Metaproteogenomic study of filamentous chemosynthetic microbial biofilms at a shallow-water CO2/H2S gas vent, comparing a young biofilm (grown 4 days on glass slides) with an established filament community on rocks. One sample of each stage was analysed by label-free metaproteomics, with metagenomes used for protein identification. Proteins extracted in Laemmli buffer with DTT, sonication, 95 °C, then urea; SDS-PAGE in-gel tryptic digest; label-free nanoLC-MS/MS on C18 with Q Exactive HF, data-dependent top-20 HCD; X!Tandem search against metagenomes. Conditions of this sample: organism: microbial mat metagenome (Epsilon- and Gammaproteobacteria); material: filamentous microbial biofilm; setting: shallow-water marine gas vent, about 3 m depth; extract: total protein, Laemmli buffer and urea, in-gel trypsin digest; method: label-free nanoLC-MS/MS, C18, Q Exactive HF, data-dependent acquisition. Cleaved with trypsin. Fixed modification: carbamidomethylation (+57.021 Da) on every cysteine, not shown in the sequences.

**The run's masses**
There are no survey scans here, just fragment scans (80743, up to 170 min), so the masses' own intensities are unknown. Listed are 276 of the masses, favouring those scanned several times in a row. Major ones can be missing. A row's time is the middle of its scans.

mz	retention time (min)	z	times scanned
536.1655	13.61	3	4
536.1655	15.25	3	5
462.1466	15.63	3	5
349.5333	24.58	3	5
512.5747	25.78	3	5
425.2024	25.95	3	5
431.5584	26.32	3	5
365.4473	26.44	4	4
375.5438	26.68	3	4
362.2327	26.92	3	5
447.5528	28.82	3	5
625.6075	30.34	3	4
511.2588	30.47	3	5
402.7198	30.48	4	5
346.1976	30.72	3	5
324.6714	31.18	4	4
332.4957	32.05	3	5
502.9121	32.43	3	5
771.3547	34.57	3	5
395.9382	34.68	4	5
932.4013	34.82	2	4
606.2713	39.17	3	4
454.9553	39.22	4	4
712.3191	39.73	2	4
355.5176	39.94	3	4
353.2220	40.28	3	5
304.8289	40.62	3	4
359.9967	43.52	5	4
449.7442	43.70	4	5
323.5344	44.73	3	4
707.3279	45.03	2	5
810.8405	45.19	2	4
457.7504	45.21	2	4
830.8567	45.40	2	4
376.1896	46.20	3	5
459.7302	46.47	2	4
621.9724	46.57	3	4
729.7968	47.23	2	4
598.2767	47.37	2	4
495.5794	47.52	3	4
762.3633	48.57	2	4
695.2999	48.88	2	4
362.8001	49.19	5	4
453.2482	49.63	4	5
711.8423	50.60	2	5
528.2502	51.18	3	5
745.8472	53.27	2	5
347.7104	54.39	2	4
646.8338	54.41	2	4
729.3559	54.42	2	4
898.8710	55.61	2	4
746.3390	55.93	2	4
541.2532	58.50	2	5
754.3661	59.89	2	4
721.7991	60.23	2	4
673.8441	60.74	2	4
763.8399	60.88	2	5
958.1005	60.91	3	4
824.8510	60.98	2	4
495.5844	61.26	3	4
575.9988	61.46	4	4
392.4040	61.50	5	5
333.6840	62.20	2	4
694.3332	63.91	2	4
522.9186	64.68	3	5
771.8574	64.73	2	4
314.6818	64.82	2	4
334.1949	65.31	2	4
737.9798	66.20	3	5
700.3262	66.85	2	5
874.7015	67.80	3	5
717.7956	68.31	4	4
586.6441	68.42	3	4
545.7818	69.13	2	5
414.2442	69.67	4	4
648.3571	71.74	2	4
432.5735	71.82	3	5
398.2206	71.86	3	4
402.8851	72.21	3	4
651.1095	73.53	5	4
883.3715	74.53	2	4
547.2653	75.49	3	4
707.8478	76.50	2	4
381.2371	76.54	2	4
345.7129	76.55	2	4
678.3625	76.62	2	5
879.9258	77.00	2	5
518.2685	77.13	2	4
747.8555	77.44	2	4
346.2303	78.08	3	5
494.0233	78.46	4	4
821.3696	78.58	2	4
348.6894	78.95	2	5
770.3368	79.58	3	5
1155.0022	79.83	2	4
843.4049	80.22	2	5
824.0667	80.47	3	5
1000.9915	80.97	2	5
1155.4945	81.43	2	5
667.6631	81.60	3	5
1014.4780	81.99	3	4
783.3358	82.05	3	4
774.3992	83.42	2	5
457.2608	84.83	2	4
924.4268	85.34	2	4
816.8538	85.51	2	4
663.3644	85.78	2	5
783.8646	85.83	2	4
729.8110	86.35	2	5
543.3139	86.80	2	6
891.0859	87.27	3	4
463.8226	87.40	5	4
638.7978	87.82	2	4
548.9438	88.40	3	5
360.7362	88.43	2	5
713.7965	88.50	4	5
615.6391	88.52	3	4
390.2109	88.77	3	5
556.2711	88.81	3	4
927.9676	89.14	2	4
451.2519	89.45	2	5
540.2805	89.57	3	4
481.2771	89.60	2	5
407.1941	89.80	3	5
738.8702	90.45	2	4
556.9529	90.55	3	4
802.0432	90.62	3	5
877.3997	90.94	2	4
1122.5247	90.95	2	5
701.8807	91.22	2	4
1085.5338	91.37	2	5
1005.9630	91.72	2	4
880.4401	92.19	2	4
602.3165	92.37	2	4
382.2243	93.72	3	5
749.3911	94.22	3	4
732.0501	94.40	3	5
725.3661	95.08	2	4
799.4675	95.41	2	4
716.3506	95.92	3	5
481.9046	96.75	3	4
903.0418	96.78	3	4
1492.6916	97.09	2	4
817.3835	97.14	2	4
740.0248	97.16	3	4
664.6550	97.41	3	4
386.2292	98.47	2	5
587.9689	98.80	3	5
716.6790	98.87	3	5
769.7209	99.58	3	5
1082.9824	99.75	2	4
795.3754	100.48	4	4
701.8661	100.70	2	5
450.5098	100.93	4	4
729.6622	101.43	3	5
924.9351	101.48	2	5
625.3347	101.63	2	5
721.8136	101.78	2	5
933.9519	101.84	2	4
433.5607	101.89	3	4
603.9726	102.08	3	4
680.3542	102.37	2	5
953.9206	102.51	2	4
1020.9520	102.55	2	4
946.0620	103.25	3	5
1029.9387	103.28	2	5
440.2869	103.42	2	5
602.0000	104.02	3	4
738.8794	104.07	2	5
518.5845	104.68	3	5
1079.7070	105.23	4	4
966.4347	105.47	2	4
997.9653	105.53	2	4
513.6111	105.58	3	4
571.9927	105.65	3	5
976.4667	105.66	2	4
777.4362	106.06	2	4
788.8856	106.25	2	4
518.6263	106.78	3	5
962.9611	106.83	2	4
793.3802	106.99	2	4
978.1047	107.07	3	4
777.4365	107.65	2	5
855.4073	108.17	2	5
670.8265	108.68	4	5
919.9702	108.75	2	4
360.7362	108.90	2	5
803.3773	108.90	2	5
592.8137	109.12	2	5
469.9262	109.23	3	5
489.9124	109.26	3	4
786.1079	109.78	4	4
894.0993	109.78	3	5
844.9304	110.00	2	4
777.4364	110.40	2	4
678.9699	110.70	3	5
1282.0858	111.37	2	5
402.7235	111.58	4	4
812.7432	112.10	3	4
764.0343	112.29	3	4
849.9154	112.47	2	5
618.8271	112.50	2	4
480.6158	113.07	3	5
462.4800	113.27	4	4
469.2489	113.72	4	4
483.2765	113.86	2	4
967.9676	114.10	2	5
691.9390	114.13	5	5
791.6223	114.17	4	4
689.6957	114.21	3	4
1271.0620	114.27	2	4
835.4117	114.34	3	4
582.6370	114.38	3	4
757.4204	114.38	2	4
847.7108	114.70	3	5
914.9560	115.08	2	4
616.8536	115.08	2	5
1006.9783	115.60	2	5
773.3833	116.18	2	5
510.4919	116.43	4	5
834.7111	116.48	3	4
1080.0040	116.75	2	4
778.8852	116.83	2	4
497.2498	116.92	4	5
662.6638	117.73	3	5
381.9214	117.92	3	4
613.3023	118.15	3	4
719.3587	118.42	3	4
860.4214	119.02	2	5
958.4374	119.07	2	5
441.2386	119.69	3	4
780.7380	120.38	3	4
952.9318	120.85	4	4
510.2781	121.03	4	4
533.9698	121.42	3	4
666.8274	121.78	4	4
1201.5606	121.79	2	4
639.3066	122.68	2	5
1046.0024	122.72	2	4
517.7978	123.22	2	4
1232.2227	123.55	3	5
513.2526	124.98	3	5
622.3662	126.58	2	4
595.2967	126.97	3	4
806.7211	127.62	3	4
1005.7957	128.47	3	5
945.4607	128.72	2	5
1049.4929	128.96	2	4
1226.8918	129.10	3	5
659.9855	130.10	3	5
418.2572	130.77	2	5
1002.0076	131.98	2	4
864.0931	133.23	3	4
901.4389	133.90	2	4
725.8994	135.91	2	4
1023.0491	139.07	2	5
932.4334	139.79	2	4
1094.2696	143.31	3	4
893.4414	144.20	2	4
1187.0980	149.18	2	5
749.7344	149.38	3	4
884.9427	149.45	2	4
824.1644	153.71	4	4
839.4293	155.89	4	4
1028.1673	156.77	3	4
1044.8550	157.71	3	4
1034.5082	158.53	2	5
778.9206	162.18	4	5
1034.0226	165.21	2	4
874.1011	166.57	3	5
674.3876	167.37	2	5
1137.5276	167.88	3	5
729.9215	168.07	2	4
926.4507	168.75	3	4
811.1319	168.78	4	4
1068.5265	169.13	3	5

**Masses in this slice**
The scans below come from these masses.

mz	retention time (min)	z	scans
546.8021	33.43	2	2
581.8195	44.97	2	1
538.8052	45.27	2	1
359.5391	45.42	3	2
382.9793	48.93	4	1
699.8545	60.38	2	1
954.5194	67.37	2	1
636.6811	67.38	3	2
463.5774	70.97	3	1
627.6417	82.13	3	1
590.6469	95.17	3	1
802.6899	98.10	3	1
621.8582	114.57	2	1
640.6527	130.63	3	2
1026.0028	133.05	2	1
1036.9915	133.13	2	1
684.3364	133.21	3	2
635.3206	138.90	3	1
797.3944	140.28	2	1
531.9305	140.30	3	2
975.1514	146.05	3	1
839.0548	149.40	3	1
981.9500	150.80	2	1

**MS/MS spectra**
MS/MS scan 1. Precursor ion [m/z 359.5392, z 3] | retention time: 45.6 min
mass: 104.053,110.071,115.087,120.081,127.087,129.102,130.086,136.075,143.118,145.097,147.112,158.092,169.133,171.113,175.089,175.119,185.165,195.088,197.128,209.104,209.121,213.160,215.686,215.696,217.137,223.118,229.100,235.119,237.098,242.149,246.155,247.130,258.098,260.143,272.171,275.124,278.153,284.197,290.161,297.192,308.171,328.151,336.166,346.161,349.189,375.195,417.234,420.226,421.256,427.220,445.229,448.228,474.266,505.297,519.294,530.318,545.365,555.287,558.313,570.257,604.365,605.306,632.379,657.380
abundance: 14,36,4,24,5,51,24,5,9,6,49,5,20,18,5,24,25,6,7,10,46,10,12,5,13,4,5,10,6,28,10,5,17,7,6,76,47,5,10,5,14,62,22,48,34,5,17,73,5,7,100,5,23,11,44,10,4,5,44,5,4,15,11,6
Assigned peaks: y(1) +K = 147.112 | y(2) +M = 278.153 | y(3) +A = 349.189 | y(4) +A = 420.226 | y(5) +V = 519.294 | y(6) +I = 632.379 | b(2) +HH = 275.124 | b(3) +A = 346.161 | b(4) +V = 445.229 | b(4)++ = 223.118 | b(5) +I = 558.313 | b(6) +V = 657.380 | y(1)-H2O = 129.102 | y(1)-NH3 = 130.086 | y(2)-H2O = 260.143 | b(3)-H2O = 328.151 | b(4)-H2O = 427.220 | a(2) = 247.130 | a(4) = 417.234 | a(5) = 530.318 | internal AV-CO = 143.118 | internal AV = 171.113 | internal VI-CO = 185.165 | internal HA = 209.104 | internal VI = 213.160 | internal VAA = 242.149 | internal AVI = 284.197 | internal HAV = 308.171 | internal HAVI = 421.256 | imm. M = 104.053 | imm. H = 110.071
Sequence: HHAVIVAAMK [firm]

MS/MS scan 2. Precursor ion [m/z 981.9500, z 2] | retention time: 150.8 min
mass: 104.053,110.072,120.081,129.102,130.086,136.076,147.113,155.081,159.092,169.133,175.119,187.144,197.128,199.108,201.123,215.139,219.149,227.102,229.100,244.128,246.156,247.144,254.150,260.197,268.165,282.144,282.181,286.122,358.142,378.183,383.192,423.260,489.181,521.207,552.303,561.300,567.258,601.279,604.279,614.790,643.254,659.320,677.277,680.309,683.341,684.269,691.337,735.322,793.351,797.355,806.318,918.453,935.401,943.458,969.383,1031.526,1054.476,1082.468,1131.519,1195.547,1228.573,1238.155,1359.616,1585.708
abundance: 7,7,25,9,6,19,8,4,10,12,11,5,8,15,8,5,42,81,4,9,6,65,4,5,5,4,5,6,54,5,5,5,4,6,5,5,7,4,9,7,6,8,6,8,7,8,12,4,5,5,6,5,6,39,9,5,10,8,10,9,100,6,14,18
Assigned peaks: no ion series assigned
Sequence: no peptide assigned

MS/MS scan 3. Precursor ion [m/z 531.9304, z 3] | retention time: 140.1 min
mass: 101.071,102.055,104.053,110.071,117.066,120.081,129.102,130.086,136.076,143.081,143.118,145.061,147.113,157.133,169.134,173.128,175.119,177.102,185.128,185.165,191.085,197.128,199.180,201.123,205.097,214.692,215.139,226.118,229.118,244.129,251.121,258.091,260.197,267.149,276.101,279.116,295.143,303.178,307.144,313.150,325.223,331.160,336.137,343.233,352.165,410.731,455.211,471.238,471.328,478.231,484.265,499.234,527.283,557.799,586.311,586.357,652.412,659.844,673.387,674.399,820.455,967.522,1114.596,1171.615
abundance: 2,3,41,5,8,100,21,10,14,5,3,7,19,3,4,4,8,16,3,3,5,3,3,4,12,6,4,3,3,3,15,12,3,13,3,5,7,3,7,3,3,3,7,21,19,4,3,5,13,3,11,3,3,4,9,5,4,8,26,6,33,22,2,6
Assigned peaks: y(1) +K = 147.113 | y(3) +PV = 343.233 | y(4) +K = 471.328 | y(5) +D = 586.357 | y(6) +S = 673.387 | y(7) +F = 820.455 | y(7)++ = 410.731 | y(8) +F = 967.522 | y(8)++ = 484.265 | y(9) +F = 1114.596 | y(9)++ = 557.799 | y(10) +G = 1171.615 | y(10)++ = 586.311 | y(11)++ +F = 659.844 | b(2) +GS = 145.061 | b(3) +M = 276.101 | y(1)-H2O = 129.102 | y(1)-NH3 = 130.086 | y(3)-H2O = 325.223 | b(3)-H2O = 258.091 | a(2) = 117.066 | internal PV-CO = 169.134 | internal FG-CO = 177.102 | internal PV = 197.128 | internal FG = 205.097 | internal DK = 244.129 | internal MF-CO = 251.121 | internal FF-CO = 267.149 | internal MF = 279.116 | internal FF = 295.143 | internal SDK-H2O = 313.150 | internal SDK = 331.160 | internal MFG = 336.137 | internal FGF = 352.165 | internal FSDK = 478.231 | internal FGFF = 499.234 | imm. M = 104.053 | imm. F = 120.081
Sequence: GSMFGFFFSDKPVK [firm]

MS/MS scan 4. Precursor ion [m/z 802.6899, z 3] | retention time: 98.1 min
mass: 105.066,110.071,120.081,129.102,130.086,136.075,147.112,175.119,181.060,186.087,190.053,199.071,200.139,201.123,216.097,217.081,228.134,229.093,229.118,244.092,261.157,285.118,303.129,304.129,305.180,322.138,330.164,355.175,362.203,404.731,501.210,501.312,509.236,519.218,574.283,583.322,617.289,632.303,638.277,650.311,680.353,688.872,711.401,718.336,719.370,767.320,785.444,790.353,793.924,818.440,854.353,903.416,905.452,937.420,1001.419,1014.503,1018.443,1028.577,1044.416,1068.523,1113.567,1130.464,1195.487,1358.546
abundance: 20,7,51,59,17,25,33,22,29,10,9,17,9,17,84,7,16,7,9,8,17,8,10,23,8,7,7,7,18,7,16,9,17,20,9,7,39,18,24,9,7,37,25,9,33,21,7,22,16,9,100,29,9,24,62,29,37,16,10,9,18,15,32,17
Assigned peaks: y(5) = 638.277 | y(6) +E = 767.320 | y(7) +S = 854.353 | y(8) +F = 1001.419 | y(8)++ = 501.210 | y(9) +E = 1130.464 | y(11) +NN = 1358.546 | b(2) +SQ = 216.097 | b(3) +S = 303.129 | b(6) +SFL = 650.311 | y(5)-CH4SO = 574.283 | y(7)-CH4SO = 790.353 | y(8)-CH4SO = 937.420 | b(2)-NH3 = 199.071 | b(3)-H2O = 285.118 | b(5)-H2O = 519.218 | b(6)-H2O = 632.303 | internal LGG = 228.134 | internal SSF-H2O = 304.129 | internal SSF = 322.138 | imm. F = 120.081
Sequence: SQSSFLGGGQVNNEFSEKM[Oxidation]SQE [good]

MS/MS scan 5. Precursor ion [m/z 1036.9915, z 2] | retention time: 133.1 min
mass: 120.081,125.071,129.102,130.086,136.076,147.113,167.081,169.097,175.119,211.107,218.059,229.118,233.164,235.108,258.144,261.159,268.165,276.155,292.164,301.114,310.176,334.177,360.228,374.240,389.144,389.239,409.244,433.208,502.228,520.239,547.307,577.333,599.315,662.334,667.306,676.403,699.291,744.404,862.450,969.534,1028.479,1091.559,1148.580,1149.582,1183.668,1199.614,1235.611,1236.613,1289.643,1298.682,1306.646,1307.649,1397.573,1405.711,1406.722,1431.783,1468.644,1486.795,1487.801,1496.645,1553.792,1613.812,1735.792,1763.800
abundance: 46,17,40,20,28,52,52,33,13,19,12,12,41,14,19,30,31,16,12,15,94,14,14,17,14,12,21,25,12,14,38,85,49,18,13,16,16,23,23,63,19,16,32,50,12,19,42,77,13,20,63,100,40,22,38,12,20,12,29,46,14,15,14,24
Assigned peaks: y(1) +K = 147.113 | y(2) +Y = 310.176 | y(3) +V = 409.244 | y(5) +PA = 577.333 | y(6) +V = 676.403 | y(10) = 1199.614 | y(11) +V = 1298.682 | y(14) +SEV = 1613.812 | b(2) +GC = 218.059 | b(12) = 1397.573 | b(13) +V = 1496.645 | b(16) +PAV = 1763.800 | y(1)-H2O = 129.102 | y(1)-NH3 = 130.086 | y(2)-H2O = 292.164 | a(13) = 1468.644 | p-NH3++ = 1028.479 | internal VPA = 268.165 | internal AVY = 334.177 | imm. Y = 136.076
Sequence: GCNQSEVVCLVEVPAVYK + a sodium ion in place of a proton (+21.982 Da) (site open) [good]

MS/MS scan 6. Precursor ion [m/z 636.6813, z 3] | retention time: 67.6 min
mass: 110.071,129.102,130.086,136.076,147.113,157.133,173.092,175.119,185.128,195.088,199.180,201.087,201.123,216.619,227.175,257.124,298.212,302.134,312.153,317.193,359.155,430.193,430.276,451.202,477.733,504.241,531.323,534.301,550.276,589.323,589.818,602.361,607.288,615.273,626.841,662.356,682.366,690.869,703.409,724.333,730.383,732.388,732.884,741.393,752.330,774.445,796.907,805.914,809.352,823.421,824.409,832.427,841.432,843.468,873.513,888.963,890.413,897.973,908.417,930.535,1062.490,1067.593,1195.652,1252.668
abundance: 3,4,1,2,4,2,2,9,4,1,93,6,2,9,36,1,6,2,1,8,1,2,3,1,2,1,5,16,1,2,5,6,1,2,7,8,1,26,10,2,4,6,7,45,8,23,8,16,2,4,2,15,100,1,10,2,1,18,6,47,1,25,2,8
Assigned peaks: no ion series assigned
Sequence: no peptide assigned

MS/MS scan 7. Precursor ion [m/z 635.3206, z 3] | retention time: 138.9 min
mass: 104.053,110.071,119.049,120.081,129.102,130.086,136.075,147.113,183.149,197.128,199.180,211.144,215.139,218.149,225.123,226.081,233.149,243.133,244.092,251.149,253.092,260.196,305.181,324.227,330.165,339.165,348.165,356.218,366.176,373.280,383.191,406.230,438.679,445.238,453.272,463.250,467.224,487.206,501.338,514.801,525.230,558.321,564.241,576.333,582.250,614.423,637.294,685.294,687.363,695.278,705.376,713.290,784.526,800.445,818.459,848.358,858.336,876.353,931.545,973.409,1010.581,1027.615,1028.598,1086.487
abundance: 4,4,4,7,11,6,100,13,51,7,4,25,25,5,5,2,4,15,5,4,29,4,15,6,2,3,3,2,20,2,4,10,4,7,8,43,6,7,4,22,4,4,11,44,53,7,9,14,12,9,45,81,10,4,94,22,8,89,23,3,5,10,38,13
Assigned peaks: y(1) +K = 147.113 | y(2) +A = 218.149 | y(3) +S = 305.181 | y(4) +T = 406.230 | y(5) +G = 463.250 | y(6) +L = 576.333 | y(7) +E = 705.376 | y(8) +L = 818.459 | y(9) +I = 931.545 | y(10) +P = 1028.598 | y(10)++ = 514.801 | b(2) +DH = 253.092 | b(3) +L = 366.176 | b(4) +T = 467.224 | b(5) +D = 582.250 | b(6) +M = 713.290 | b(7) +Y = 876.353 | b(7)++ = 438.679 | b(8) +P = 973.409 | b(8)++ = 487.206 | b(9) +I = 1086.487 | y(1)-H2O = 129.102 | y(1)-NH3 = 130.086 | y(5)-H2O = 445.238 | y(6)-H2O = 558.321 | y(7)-H2O = 687.363 | y(8)-H2O = 800.445 | y(10)-H2O = 1010.581 | b(3)-H2O = 348.165 | b(5)-H2O = 564.241 | b(6)-H2O = 695.278 | b(7)-H2O = 858.336 | a(6) = 685.294 | a(7) = 848.358 | internal PI-CO = 183.149 | internal LT-H2O = 197.128 | internal PI = 211.144 | internal LT = 215.139 | internal LE-H2O = 225.123 | internal LE = 243.133 | internal HL = 251.149 | internal PIL = 324.227 | internal LTD = 330.165 | internal ILE = 356.218 | internal PILE = 453.272 | imm. M = 104.053 | imm. H = 110.071 | imm. Y = 136.075
Sequence: DHLTDMYPILELGTSAK [firm]

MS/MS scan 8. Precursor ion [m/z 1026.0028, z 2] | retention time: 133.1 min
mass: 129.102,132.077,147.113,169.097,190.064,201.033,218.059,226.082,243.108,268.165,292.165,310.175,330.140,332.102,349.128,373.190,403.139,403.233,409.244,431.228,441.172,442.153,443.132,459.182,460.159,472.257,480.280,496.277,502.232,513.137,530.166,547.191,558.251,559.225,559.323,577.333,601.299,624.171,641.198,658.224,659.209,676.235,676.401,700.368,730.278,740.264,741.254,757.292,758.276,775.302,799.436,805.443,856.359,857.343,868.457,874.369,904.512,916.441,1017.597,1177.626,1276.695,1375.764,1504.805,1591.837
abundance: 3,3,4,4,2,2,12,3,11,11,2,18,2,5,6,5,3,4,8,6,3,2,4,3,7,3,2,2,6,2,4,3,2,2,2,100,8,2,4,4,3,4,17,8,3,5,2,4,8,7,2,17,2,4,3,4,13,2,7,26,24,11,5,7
Relative to scan 5, the neutral mass is about 21.98 Da lighter. The peaks in common include that scan's b(2), y(1), y(2), y(3), y(5) and y(6). Shifted by that mass: scan 5's y(10) to 1177.626, y(11) to 1276.695, y(14) to 1591.837.
Assigned peaks: y(1) +K = 147.113 | y(2) +Y = 310.175 | y(3) +V = 409.244 | y(4) +A = 480.280 | y(5) +P = 577.333 | y(6) +V = 676.401 | y(7) +E = 805.443 | y(8) +V = 904.512 | y(9) +L = 1017.597 | y(10) +C = 1177.626 | y(11) +V = 1276.695 | y(12) +V = 1375.764 | y(13) +E = 1504.805 | y(14) +S = 1591.837 | b(2) +GC = 218.059 | b(3) +N = 332.102 | b(4) +Q = 460.159 | b(5) +S = 547.191 | b(6) +E = 676.235 | b(7) +V = 775.302 | b(8) +V = 874.369 | y(1)-H2O = 129.102 | y(2)-H2O = 292.165 | b(4)-H2O = 442.153 | b(4)-NH3 = 443.132 | b(5)-NH3 = 530.166 | b(6)-H2O = 658.224 | b(6)-NH3 = 659.209 | b(7)-H2O = 757.292 | b(7)-NH3 = 758.276 | b(8)-H2O = 856.359 | b(8)-NH3 = 857.343 | a(2) = 190.064 | internal PA = 169.097 | internal NQ = 243.108 | internal VPA = 268.165 | internal NQS = 330.140 | internal VCL = 373.190 | internal CNQ = 403.139 | internal PAVY = 431.228 | internal NQSE = 459.182 | internal VVCL = 472.257 | internal CLVE = 502.232
Sequence: GCNQSEVVCLVEVPAVYK [firm]

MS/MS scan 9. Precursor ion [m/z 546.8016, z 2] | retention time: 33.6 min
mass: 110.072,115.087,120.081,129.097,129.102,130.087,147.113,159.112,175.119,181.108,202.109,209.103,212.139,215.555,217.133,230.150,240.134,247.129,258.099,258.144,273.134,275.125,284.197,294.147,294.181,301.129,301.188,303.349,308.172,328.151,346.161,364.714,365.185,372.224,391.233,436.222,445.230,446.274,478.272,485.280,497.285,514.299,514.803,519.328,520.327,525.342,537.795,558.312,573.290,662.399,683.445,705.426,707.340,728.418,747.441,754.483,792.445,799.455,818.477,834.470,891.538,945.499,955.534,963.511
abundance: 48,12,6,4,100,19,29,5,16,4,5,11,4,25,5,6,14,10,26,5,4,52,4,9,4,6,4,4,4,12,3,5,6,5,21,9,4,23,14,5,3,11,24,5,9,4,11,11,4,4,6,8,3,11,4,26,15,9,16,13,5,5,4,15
Against scan 1, this peptide measures about 15.99 Da heavier. The peaks in common include scan 1's b(2), b(3), b(4), b(5) and y(1). Moved by the same mass: scan 1's y(2) to 294.147, y(3) to 365.185, y(4) to 436.222.
Assigned peaks: y(1) +K = 147.113 | y(2) +M[Oxidation] = 294.147 | y(3) +A = 365.185 | y(4) +A = 436.222 | y(7) +VIV = 747.441 | y(8) +A = 818.477 | y(9) +H = 955.534 | y(9)++ = 478.272 | b(2) +HH = 275.125 | b(3) +A = 346.161 | b(4) +V = 445.230 | b(5) +I = 558.312 | b(7) +VA = 728.418 | b(7)++ = 364.714 | b(8) +A = 799.455 | y(1)-H2O = 129.102 | y(1)-NH3 = 130.087 | y(2)-CH4SO = 230.150 | y(3)-CH4SO = 301.188 | y(4)-CH4SO = 372.224 | y(7)-CH4SO = 683.445 | y(8)-CH4SO = 754.483 | y(9)-CH4SO = 891.538 | y(9)-CH4SO++ = 446.274 | b(3)-H2O = 328.151 | a(2) = 247.129 | p-CH4SO++ = 514.803 | p-H2O++ = 537.795 | internal AVI = 284.197 | internal HAV = 308.172 | imm. H = 110.072
Sequence: HHAVIVAAM[Oxidation]K [firm]

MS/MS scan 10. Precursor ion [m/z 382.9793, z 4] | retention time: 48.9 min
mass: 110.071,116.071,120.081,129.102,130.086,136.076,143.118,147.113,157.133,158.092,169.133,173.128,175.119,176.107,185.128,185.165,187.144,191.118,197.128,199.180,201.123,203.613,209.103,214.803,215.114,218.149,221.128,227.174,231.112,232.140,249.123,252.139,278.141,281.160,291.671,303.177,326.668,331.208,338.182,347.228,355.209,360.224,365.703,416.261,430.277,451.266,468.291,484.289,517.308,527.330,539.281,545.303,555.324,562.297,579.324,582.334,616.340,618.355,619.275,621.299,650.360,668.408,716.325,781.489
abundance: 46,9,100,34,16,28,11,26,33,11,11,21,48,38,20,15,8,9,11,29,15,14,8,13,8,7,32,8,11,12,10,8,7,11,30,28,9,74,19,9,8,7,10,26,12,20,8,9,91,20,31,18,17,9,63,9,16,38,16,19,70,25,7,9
Assigned peaks: y(1) +K = 147.113 | y(3) +TV = 347.228 | y(4) +H = 484.289 | y(5) +A = 555.324 | y(6) +L = 668.408 | y(7) +I = 781.489 | y(10)+++ +PTV = 360.224 | y(1)-H2O = 129.102 | y(1)-NH3 = 130.086 | b(7)-H2O++ = 365.703 | imm. H = 110.071
Sequence: HKGQPTVILAHTVK [good]

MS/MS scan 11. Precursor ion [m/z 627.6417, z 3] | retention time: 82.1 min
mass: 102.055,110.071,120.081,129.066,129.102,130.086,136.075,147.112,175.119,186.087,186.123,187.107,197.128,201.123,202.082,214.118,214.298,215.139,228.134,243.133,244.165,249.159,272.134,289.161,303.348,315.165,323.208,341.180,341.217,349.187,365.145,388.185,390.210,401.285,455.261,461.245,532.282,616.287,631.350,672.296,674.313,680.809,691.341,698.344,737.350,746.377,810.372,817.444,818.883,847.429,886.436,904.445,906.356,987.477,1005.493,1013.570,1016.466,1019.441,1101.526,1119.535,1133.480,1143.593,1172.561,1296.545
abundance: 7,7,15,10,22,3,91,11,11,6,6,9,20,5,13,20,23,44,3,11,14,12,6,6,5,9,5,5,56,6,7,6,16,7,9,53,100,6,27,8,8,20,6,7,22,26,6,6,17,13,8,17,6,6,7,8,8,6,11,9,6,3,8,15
Assigned peaks: y(1) +K = 147.112 | y(2) +P = 244.165 | y(3) +P = 341.217 | y(4) +N = 455.261 | y(4)++ = 228.134 | y(6) +NE = 698.344 | y(10)++ = 616.287 | y(11)++ +E = 680.809 | y(12)++ +I = 737.350 | y(13)++ +Y = 818.883 | b(2) +EI = 243.133 | y(1)-H2O = 129.102 | y(1)-NH3 = 130.086 | y(3)-H2O = 323.208 | y(11)-NH3++ = 672.296 | y(13)-NH3++ = 810.372 | b(3)-H2O = 388.185 | b(8)-H2O = 1016.466 | a(1) = 102.055 | a(2) = 215.139 | imm. F = 120.081 | imm. Y = 136.075
Sequence: EIYIERDDFNENPPK picked at isotope +2 [good]

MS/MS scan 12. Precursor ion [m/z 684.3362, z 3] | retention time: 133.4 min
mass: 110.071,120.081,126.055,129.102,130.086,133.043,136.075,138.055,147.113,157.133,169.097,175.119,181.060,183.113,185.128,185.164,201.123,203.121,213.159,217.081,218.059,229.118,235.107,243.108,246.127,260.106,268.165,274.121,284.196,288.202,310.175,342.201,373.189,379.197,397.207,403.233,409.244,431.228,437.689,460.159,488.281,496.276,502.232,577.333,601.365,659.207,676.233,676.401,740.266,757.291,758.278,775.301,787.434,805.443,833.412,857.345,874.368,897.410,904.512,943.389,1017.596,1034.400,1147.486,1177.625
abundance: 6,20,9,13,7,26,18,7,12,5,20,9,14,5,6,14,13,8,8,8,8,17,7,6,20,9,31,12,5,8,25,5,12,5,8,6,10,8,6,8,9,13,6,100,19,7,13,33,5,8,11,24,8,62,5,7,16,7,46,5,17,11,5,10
The same neutral mass as scan 8, at another charge and at about the same time. Recurring here: that scan's y(2), y(3), y(5), y(6), y(7), y(8), y(9) and y(10).
Assigned peaks: y(1) +K = 147.113 | y(2) +Y = 310.175 | y(3) +V = 409.244 | y(5) +PA = 577.333 | y(6) +V = 676.401 | y(7) +E = 805.443 | y(8) +V = 904.512 | y(9) +L = 1017.596 | y(10) +C = 1177.625 | b(2) +GC = 218.059 | b(4) +NQ = 460.159 | b(6) +SE = 676.233 | b(7) +V = 775.301 | b(8) +V = 874.368 | b(9) +C = 1034.400 | b(10) +L = 1147.486 | y(1)-H2O = 129.102 | y(1)-NH3 = 130.086 | y(7)-H2O = 787.434 | b(6)-NH3 = 659.207 | b(7)-H2O = 757.291 | b(7)-NH3 = 758.278 | b(8)-NH3 = 857.345 | internal PA = 169.097 | internal LV-CO = 185.164 | internal EV-CO = 201.123 | internal LV = 213.159 | internal SE = 217.081 | internal EV = 229.118 | internal NQ = 243.108 | internal CL-CO = 246.127 | internal VC = 260.106 | internal VPA = 268.165 | internal CL = 274.121 | internal LVE = 342.201 | internal VCL = 373.189 | internal EVPA = 397.207 | internal PAVY = 431.228 | internal CLVE = 502.232 | imm. C(cam) = 133.043 | imm. Y = 136.075
Sequence: GCNQSEVVCLVEVPAVYK [firm]

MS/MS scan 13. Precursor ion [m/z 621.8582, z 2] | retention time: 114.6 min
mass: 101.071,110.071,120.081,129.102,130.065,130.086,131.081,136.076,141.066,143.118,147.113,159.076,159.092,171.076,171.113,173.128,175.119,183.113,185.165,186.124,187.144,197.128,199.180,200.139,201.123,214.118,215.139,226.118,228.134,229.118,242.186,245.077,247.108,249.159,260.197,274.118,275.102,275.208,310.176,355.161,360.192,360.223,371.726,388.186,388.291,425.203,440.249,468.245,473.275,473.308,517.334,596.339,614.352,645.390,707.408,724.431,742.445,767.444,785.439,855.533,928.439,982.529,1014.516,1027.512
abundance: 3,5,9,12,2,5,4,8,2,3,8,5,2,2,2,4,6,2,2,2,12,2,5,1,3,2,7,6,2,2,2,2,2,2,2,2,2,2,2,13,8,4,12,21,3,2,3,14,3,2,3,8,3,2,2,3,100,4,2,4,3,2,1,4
Assigned peaks: y(1) +K = 147.113 | y(2) +K = 275.208 | y(3) +L = 388.291 | y(4) +E = 517.334 | y(5) +Q = 645.390 | y(6) +P = 742.445 | y(6)++ = 371.726 | y(7) +I = 855.533 | b(2) +[Gln->pyro-Glu]-QY = 275.102 | b(3) +L = 388.186 | y(1)-H2O = 129.102 | y(1)-NH3 = 130.086 | y(6)-H2O = 724.431 | a(2) = 247.108 | a(3) = 360.192 | internal PQ = 226.118 | internal LK = 242.186 | internal PQE = 355.161 | internal IPQE = 468.245 | internal PQELK = 596.339 | imm. Q = 101.071 | imm. Y = 136.076
Sequence: [Gln->pyro-Glu]-QYLIPQELKK [firm]

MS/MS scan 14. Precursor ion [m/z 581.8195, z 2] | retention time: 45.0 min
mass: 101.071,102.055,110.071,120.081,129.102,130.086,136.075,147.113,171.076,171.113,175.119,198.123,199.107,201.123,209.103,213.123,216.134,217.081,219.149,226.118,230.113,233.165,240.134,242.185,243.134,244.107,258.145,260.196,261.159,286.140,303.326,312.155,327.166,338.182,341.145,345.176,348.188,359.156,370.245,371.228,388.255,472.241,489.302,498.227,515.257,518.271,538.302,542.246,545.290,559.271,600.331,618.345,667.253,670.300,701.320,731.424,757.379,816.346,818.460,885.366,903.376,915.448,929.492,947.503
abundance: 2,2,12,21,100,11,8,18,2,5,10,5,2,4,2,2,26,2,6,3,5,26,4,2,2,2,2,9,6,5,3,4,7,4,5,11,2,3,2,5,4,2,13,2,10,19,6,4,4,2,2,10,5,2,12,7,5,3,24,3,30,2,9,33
Assigned peaks: y(1) +K = 147.113 | y(2) +L = 260.196 | y(3) +Q = 388.255 | y(4) +T = 489.302 | y(5) +E = 618.345 | y(6) +L = 731.424 | y(7) +S = 818.460 | y(8) +E = 947.503 | y(9)++ +K = 538.302 | b(2) +SK = 216.134 | b(3) +E = 345.176 | b(5) +SL = 545.290 | y(1)-H2O = 129.102 | y(1)-NH3 = 130.086 | y(2)-H2O = 242.185 | y(3)-H2O = 370.245 | y(3)-NH3 = 371.228 | y(5)-H2O = 600.331 | y(8)-H2O = 929.492 | b(2)-H2O = 198.123 | b(2)-NH3 = 199.107 | b(3)-H2O = 327.166 | b(7)-H2O = 757.379 | internal ETQ-H2O = 341.145 | internal ETQ = 359.156 | internal LETQ = 472.241 | imm. Q = 101.071 | imm. E = 102.055
Sequence: SKESLETQLK [firm]

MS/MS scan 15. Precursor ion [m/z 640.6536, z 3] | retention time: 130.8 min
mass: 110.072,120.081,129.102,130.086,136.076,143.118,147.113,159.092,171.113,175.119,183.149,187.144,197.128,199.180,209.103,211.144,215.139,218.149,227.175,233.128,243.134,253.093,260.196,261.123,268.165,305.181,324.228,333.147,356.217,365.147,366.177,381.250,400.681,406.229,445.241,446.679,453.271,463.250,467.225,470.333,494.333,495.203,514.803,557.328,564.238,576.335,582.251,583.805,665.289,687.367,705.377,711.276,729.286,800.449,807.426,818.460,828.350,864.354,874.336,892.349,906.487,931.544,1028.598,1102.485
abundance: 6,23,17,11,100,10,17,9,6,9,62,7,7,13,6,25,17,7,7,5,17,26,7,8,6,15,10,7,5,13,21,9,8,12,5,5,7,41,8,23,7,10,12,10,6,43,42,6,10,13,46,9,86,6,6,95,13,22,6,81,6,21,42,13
Relative to scan 7, the neutral mass is about 16.00 Da heavier. Recurring here: that scan's y(4), y(5), y(6), y(7), y(8), y(9), y(10) and y(10)++. Shifted by that mass, divided by the ion's charge: scan 7's b(6) to 729.286, b(7) to 892.349, b(7)++ to 446.679, b(8)++ to 495.203, b(9) to 1102.485.
Assigned peaks: y(1) +K = 147.113 | y(2) +A = 218.149 | y(3) +S = 305.181 | y(4) +T = 406.229 | y(5) +G = 463.250 | y(6) +L = 576.335 | y(7) +E = 705.377 | y(8) +L = 818.460 | y(9) +I = 931.544 | y(10) +P = 1028.598 | y(10)++ = 514.803 | b(2) +DH = 253.093 | b(3) +L = 366.177 | b(4) +T = 467.225 | b(5) +D = 582.251 | b(6) +M[Oxidation] = 729.286 | b(6)++ = 365.147 | b(7) +Y = 892.349 | b(7)++ = 446.679 | b(8)++ +P = 495.203 | b(9) +I = 1102.485 | y(1)-H2O = 129.102 | y(1)-NH3 = 130.086 | y(5)-H2O = 445.241 | y(7)-H2O = 687.367 | y(8)-H2O = 800.449 | b(5)-H2O = 564.238 | b(6)-CH4SO = 665.289 | b(6)-H2O = 711.276 | b(7)-CH4SO = 828.350 | b(7)-H2O = 874.336 | a(7) = 864.354 | internal LG-CO = 143.118 | internal LG = 171.113 | internal PI-CO = 183.149 | internal LT-CO = 187.144 | internal LT-H2O = 197.128 | internal IL-CO = 199.180 | internal PI = 211.144 | internal LT = 215.139 | internal IL = 227.175 | internal YP-CO = 233.128 | internal LE = 243.134 | internal YP = 261.123 | internal PIL = 324.228 | internal ILE = 356.217 | internal PILE = 453.271 | imm. H = 110.072 | imm. Y = 136.076
Sequence: DHLTDM[Oxidation]YPILELGTSAK [firm]

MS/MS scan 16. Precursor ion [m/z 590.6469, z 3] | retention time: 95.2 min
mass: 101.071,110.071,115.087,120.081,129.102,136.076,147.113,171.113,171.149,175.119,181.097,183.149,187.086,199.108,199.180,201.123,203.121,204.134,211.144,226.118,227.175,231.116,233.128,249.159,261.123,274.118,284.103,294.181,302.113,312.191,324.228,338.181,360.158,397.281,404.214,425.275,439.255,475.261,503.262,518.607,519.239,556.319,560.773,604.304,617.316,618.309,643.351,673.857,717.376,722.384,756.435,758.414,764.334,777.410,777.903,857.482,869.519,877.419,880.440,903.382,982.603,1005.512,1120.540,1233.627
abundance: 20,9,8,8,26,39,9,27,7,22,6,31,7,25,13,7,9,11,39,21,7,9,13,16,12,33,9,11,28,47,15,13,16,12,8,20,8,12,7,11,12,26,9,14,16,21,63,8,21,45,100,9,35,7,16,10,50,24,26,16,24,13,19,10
Assigned peaks: y(1) +R = 175.119 | y(4) +TAQ = 475.261 | y(5) +E = 604.304 | y(6) +C = 764.334 | y(7) +L = 877.419 | y(8) +K = 1005.512 | y(8)++ = 503.262 | y(9) +D = 1120.540 | y(9)++ = 560.773 | y(10) +I = 1233.627 | y(10)++ = 617.316 | y(11)++ +I = 673.857 | y(12)++ +P = 722.384 | b(2) +TP = 199.108 | y(13)-H2O++ = 777.410 | y(13)-NH3++ = 777.903 | b(2)-H2O = 181.097 | a(2) = 171.113 | internal PII = 324.228 | internal PIID = 439.255 | imm. Q = 101.071
Sequence: TPQPIIDKLCETAQR [firm]
Further peaks fit a co-eluting peptide: TPLIISGPVQR, charge 2, m/z 590.86; its peaks: b(3) = 312.191 | b(4) = 425.275 | y(5) = 556.319 | y(6) = 643.351 | y(7) = 756.435 | y(8) = 869.519 | y(9) = 982.603

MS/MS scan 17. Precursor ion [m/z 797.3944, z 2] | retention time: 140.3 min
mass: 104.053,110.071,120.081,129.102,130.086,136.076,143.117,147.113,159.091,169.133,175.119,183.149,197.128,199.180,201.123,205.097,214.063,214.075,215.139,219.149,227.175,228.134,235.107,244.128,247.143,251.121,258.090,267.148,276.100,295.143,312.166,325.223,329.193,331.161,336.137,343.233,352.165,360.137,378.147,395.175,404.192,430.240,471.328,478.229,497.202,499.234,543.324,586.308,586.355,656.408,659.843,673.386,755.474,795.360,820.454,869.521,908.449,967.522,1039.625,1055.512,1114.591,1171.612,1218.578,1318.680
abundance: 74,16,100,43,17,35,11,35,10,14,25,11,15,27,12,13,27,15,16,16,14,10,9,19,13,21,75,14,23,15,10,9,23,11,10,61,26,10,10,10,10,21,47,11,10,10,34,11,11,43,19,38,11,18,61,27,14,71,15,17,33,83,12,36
Same neutral mass as scan 3, at another charge and at about the same time. Recurring here: scan 3's y(5), y(6), y(7), y(8), y(9), y(10), y(10)++ and y(11)++.
Assigned peaks: y(1) +K = 147.113 | y(3) +PV = 343.233 | y(4) +K = 471.328 | y(5) +D = 586.355 | y(6) +S = 673.386 | y(7) +F = 820.454 | y(8) +F = 967.522 | y(9) +F = 1114.591 | y(10) +G = 1171.612 | y(10)++ = 586.308 | y(11) +F = 1318.680 | y(11)++ = 659.843 | b(3) +GSM = 276.100 | y(1)-H2O = 129.102 | y(1)-NH3 = 130.086 | y(3)-H2O = 325.223 | b(3)-H2O = 258.090 | internal PV-CO = 169.133 | internal PV = 197.128 | internal FG = 205.097 | internal FS = 235.107 | internal DK = 244.128 | internal FF-CO = 267.148 | internal FF = 295.143 | internal SDK = 331.161 | internal MFG = 336.137 | internal FGF = 352.165 | internal FSDK = 478.229 | internal FFSD = 497.202 | internal FGFF = 499.234 | imm. M = 104.053 | imm. F = 120.081
Sequence: GSMFGFFFSDKPVK [firm]

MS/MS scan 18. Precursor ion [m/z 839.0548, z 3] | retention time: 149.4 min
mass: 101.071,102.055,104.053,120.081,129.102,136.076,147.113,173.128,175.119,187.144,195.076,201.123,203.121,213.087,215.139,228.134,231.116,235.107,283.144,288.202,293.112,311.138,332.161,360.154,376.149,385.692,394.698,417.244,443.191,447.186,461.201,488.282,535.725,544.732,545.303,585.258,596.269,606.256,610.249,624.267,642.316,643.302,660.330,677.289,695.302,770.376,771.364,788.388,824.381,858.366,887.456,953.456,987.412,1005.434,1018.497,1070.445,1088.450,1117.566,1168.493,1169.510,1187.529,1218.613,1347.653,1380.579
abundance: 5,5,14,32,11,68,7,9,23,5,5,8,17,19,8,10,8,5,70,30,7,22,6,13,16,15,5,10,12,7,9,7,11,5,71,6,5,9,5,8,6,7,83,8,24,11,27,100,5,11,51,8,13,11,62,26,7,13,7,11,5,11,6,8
Assigned peaks: y(1) +R = 175.119 | y(2) +L = 288.202 | y(3) +E = 417.244 | y(4) +A = 488.282 | y(5) +G = 545.303 | y(6) +N[Deamidated] = 660.330 | y(7) +Q = 788.388 | y(7)++ = 394.698 | y(8) +V = 887.456 | y(9) +M = 1018.497 | y(10) +V = 1117.566 | y(11) +T = 1218.613 | y(12) +E = 1347.653 | b(2) +YF = 311.138 | b(8) = 1005.434 | b(9) +Y = 1168.493 | y(6)-H2O = 642.316 | y(6)-NH3 = 643.302 | y(7)-H2O = 770.376 | y(7)-NH3 = 771.364 | y(7)-H2O++ = 385.692 | b(11)-H2O = 1380.579 | a(2) = 283.144 | internal TV-CO = 173.128 | internal TV = 201.123 | internal VM-CO = 203.121 | internal PD = 213.087 | internal VQ = 228.134 | internal VM = 231.116 | internal YA = 235.107 | internal YE = 293.112 | internal TVM = 332.161 | internal FPD = 360.154 | internal PDFT = 461.201 | internal PDFTY = 624.267 | internal PDFTYA = 695.302 | imm. Q = 101.071 | imm. E = 102.055 | imm. M = 104.053 | imm. F = 120.081 | imm. Y = 136.076
Sequence: YFPDFTYAYETVMVQN[Deamidated]GAELR [firm]

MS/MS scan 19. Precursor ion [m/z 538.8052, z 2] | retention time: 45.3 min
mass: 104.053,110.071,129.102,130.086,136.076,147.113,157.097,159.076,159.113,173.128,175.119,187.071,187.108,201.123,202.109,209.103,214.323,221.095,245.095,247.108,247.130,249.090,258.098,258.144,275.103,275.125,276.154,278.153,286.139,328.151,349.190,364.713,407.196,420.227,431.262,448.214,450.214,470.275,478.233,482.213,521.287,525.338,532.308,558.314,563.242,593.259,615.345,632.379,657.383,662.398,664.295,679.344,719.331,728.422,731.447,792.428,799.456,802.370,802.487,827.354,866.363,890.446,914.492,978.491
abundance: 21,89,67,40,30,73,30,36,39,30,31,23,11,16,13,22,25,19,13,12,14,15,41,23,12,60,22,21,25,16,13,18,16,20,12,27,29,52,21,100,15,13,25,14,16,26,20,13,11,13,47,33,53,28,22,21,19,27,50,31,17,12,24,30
Same neutral mass as scan 1, at another charge and at about the same time. Recurring here: scan 1's b(2), b(5), b(6), y(1), y(2), y(3), y(4) and y(6).
Assigned peaks: y(1) +K = 147.113 | y(2) +M = 278.153 | y(3) +A = 349.190 | y(4) +A = 420.227 | y(6) +IV = 632.379 | y(7) +V = 731.447 | y(8) +A = 802.487 | y(9)++ +H = 470.275 | b(2) +HH = 275.125 | b(5) +AVI = 558.314 | b(6) +V = 657.383 | b(7) +A = 728.422 | b(7)++ = 364.713 | b(8) +A = 799.456 | y(1)-H2O = 129.102 | y(1)-NH3 = 130.086 | b(3)-H2O = 328.151 | a(2) = 247.130 | imm. M = 104.053 | imm. H = 110.071
Sequence: HHAVIVAAMK [firm]

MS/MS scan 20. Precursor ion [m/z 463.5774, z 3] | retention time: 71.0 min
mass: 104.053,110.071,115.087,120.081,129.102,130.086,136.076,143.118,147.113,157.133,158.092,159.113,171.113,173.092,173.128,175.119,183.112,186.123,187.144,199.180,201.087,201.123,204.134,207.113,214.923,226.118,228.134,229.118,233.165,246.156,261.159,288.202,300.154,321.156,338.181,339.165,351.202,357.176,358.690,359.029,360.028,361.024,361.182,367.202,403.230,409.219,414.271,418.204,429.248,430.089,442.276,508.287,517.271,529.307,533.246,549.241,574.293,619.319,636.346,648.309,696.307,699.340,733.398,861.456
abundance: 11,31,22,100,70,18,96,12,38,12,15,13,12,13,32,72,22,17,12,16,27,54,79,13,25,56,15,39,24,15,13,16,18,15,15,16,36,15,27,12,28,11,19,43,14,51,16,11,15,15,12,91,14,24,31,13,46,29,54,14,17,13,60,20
Assigned peaks: y(1) +R = 175.119 | y(2) +Y = 338.181 | y(3) +A = 409.219 | y(4) +V = 508.287 | y(5) +Q = 636.346 | y(6) +P = 733.398 | y(6)++ = 367.202 | y(8) +GA = 861.456 | b(2) +VE = 229.118 | b(3) +A = 300.154 | y(1)-NH3 = 158.092 | y(2)-NH3 = 321.156 | y(5)-NH3 = 619.319 | y(6)-NH3++ = 358.690 | a(2) = 201.123 | internal GAP = 226.118 | internal VGA = 228.134 | internal AEVG = 357.176 | imm. Y = 136.076
Sequence: VEAEVGAPQVAYR [firm]

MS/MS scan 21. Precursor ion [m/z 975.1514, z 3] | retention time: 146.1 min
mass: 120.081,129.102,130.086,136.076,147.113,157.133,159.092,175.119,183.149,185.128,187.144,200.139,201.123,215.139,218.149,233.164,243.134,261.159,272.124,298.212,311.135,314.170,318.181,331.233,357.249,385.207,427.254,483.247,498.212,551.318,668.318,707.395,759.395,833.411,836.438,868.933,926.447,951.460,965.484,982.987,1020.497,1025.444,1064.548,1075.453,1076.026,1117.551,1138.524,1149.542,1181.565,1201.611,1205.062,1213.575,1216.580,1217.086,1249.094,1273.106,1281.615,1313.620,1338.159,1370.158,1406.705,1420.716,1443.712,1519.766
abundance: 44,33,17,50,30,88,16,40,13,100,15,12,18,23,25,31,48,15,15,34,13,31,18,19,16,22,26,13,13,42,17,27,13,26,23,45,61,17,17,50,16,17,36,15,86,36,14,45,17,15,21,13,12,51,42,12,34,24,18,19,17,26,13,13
Assigned peaks: y(1) +K = 147.113 | y(2) +A = 218.149 | y(3) +L = 331.233 | y(5) +GY = 551.318 | y(14)++ = 833.411 | y(15)++ +A = 868.933 | y(16)++ +D = 926.447 | y(17)++ +L = 982.987 | y(18)++ +W = 1076.026 | y(19)++ +M[Oxidation] = 1149.542 | y(20)++ +Q = 1213.575 | y(21)++ +A = 1249.094 | y(22)++ +E = 1313.620 | y(23)++ +I = 1370.158 | b(2) +AI = 185.128 | b(3) +I = 298.212 | b(4) +E = 427.254 | y(1)-H2O = 129.102 | y(1)-NH3 = 130.086 | y(2)-H2O = 200.139 | y(2)-NH3 = 201.123 | y(19)-CH4SO++ = 1117.551 | y(20)-NH3++ = 1205.062 | y(21)-CH4SO++ = 1217.086 | y(22)-CH4SO++ = 1281.615 | y(23)-CH4SO++ = 1338.159 | a(2) = 157.133 | internal IE-CO = 215.139 | internal IE = 243.134 | internal IEA = 314.170 | imm. Y = 136.076 | imm. W = 159.092
Sequence: AIIEAQM[Oxidation]WLDASWENREEAIGYLAK [firm]

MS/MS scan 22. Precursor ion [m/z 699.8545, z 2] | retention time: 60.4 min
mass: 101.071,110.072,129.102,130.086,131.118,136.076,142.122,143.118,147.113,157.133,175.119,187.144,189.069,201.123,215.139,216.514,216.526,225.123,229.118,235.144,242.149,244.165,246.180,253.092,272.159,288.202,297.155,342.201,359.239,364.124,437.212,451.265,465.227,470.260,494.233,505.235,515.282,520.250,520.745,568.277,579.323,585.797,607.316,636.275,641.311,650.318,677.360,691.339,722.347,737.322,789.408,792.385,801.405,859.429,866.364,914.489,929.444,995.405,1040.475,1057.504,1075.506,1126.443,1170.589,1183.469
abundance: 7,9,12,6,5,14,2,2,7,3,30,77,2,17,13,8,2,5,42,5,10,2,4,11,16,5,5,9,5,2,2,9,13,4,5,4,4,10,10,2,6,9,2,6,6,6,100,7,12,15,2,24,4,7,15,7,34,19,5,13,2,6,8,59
Assigned peaks: y(1) +R = 175.119 | y(2) +I = 288.202 | y(3) +Y = 451.265 | y(5) +PE = 677.360 | y(6) +D = 792.385 | y(7) +H = 929.444 | y(7)++ = 465.227 | y(8) +Q = 1057.504 | y(9) +L = 1170.589 | y(9)++ = 585.797 | y(10)++ +E = 650.318 | b(2) +VE = 229.118 | b(3) +L = 342.201 | b(4) +Q = 470.260 | b(5) +H = 607.316 | b(6) +D = 722.347 | y(8)-NH3 = 1040.475 | y(8)-H2O++ = 520.250 | y(8)-NH3++ = 520.745 | y(10)-H2O++ = 641.311 | a(2) = 201.123 | a(5) = 579.323 | p-NH3++ = 691.339 | internal LQ = 242.149 | internal HD = 253.092 | internal LQHD = 494.233 | imm. Q = 101.071 | imm. H = 110.072 | imm. Y = 136.076
Sequence: VELQHDPEYIR [firm]

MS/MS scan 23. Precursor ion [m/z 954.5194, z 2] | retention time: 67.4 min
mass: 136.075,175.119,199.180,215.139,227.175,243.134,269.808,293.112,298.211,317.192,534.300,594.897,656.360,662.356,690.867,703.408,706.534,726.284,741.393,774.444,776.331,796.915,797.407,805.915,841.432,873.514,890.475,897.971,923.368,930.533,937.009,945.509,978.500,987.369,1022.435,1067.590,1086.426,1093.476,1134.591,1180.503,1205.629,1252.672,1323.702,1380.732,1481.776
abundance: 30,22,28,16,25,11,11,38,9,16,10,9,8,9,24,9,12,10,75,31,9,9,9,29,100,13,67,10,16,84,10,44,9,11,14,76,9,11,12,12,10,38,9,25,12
Assigned peaks: no ion series assigned
Sequence: no reliable match

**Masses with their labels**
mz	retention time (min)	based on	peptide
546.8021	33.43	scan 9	HHAVIVAAM[Oxidation]K
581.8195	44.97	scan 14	SKESLETQLK
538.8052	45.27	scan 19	HHAVIVAAMK
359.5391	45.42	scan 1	HHAVIVAAMK
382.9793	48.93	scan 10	HKGQPTVILAHTVK
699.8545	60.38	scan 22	VELQHDPEYIR
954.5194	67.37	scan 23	not assigned
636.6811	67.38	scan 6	not assigned
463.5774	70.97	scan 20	VEAEVGAPQVAYR
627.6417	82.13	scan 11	EIYIERDDFNENPPK picked at isotope +2
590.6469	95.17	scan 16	TPQPIIDKLCETAQR
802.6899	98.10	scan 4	SQSSFLGGGQVNNEFSEKM[Oxidation]SQE
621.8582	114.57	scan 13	[Gln->pyro-Glu]-QYLIPQELKK
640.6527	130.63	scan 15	DHLTDM[Oxidation]YPILELGTSAK
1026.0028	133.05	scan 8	GCNQSEVVCLVEVPAVYK
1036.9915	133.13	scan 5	GCNQSEVVCLVEVPAVYK, carrying a sodium ion in place of a proton (+21.982 Da) at an undetermined site
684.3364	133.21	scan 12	GCNQSEVVCLVEVPAVYK
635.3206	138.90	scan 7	DHLTDMYPILELGTSAK
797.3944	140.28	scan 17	GSMFGFFFSDKPVK
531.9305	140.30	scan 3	GSMFGFFFSDKPVK
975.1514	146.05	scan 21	AIIEAQM[Oxidation]WLDASWENREEAIGYLAK
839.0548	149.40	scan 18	YFPDFTYAYETVMVQN[Deamidated]GAELR
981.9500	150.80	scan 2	not assigned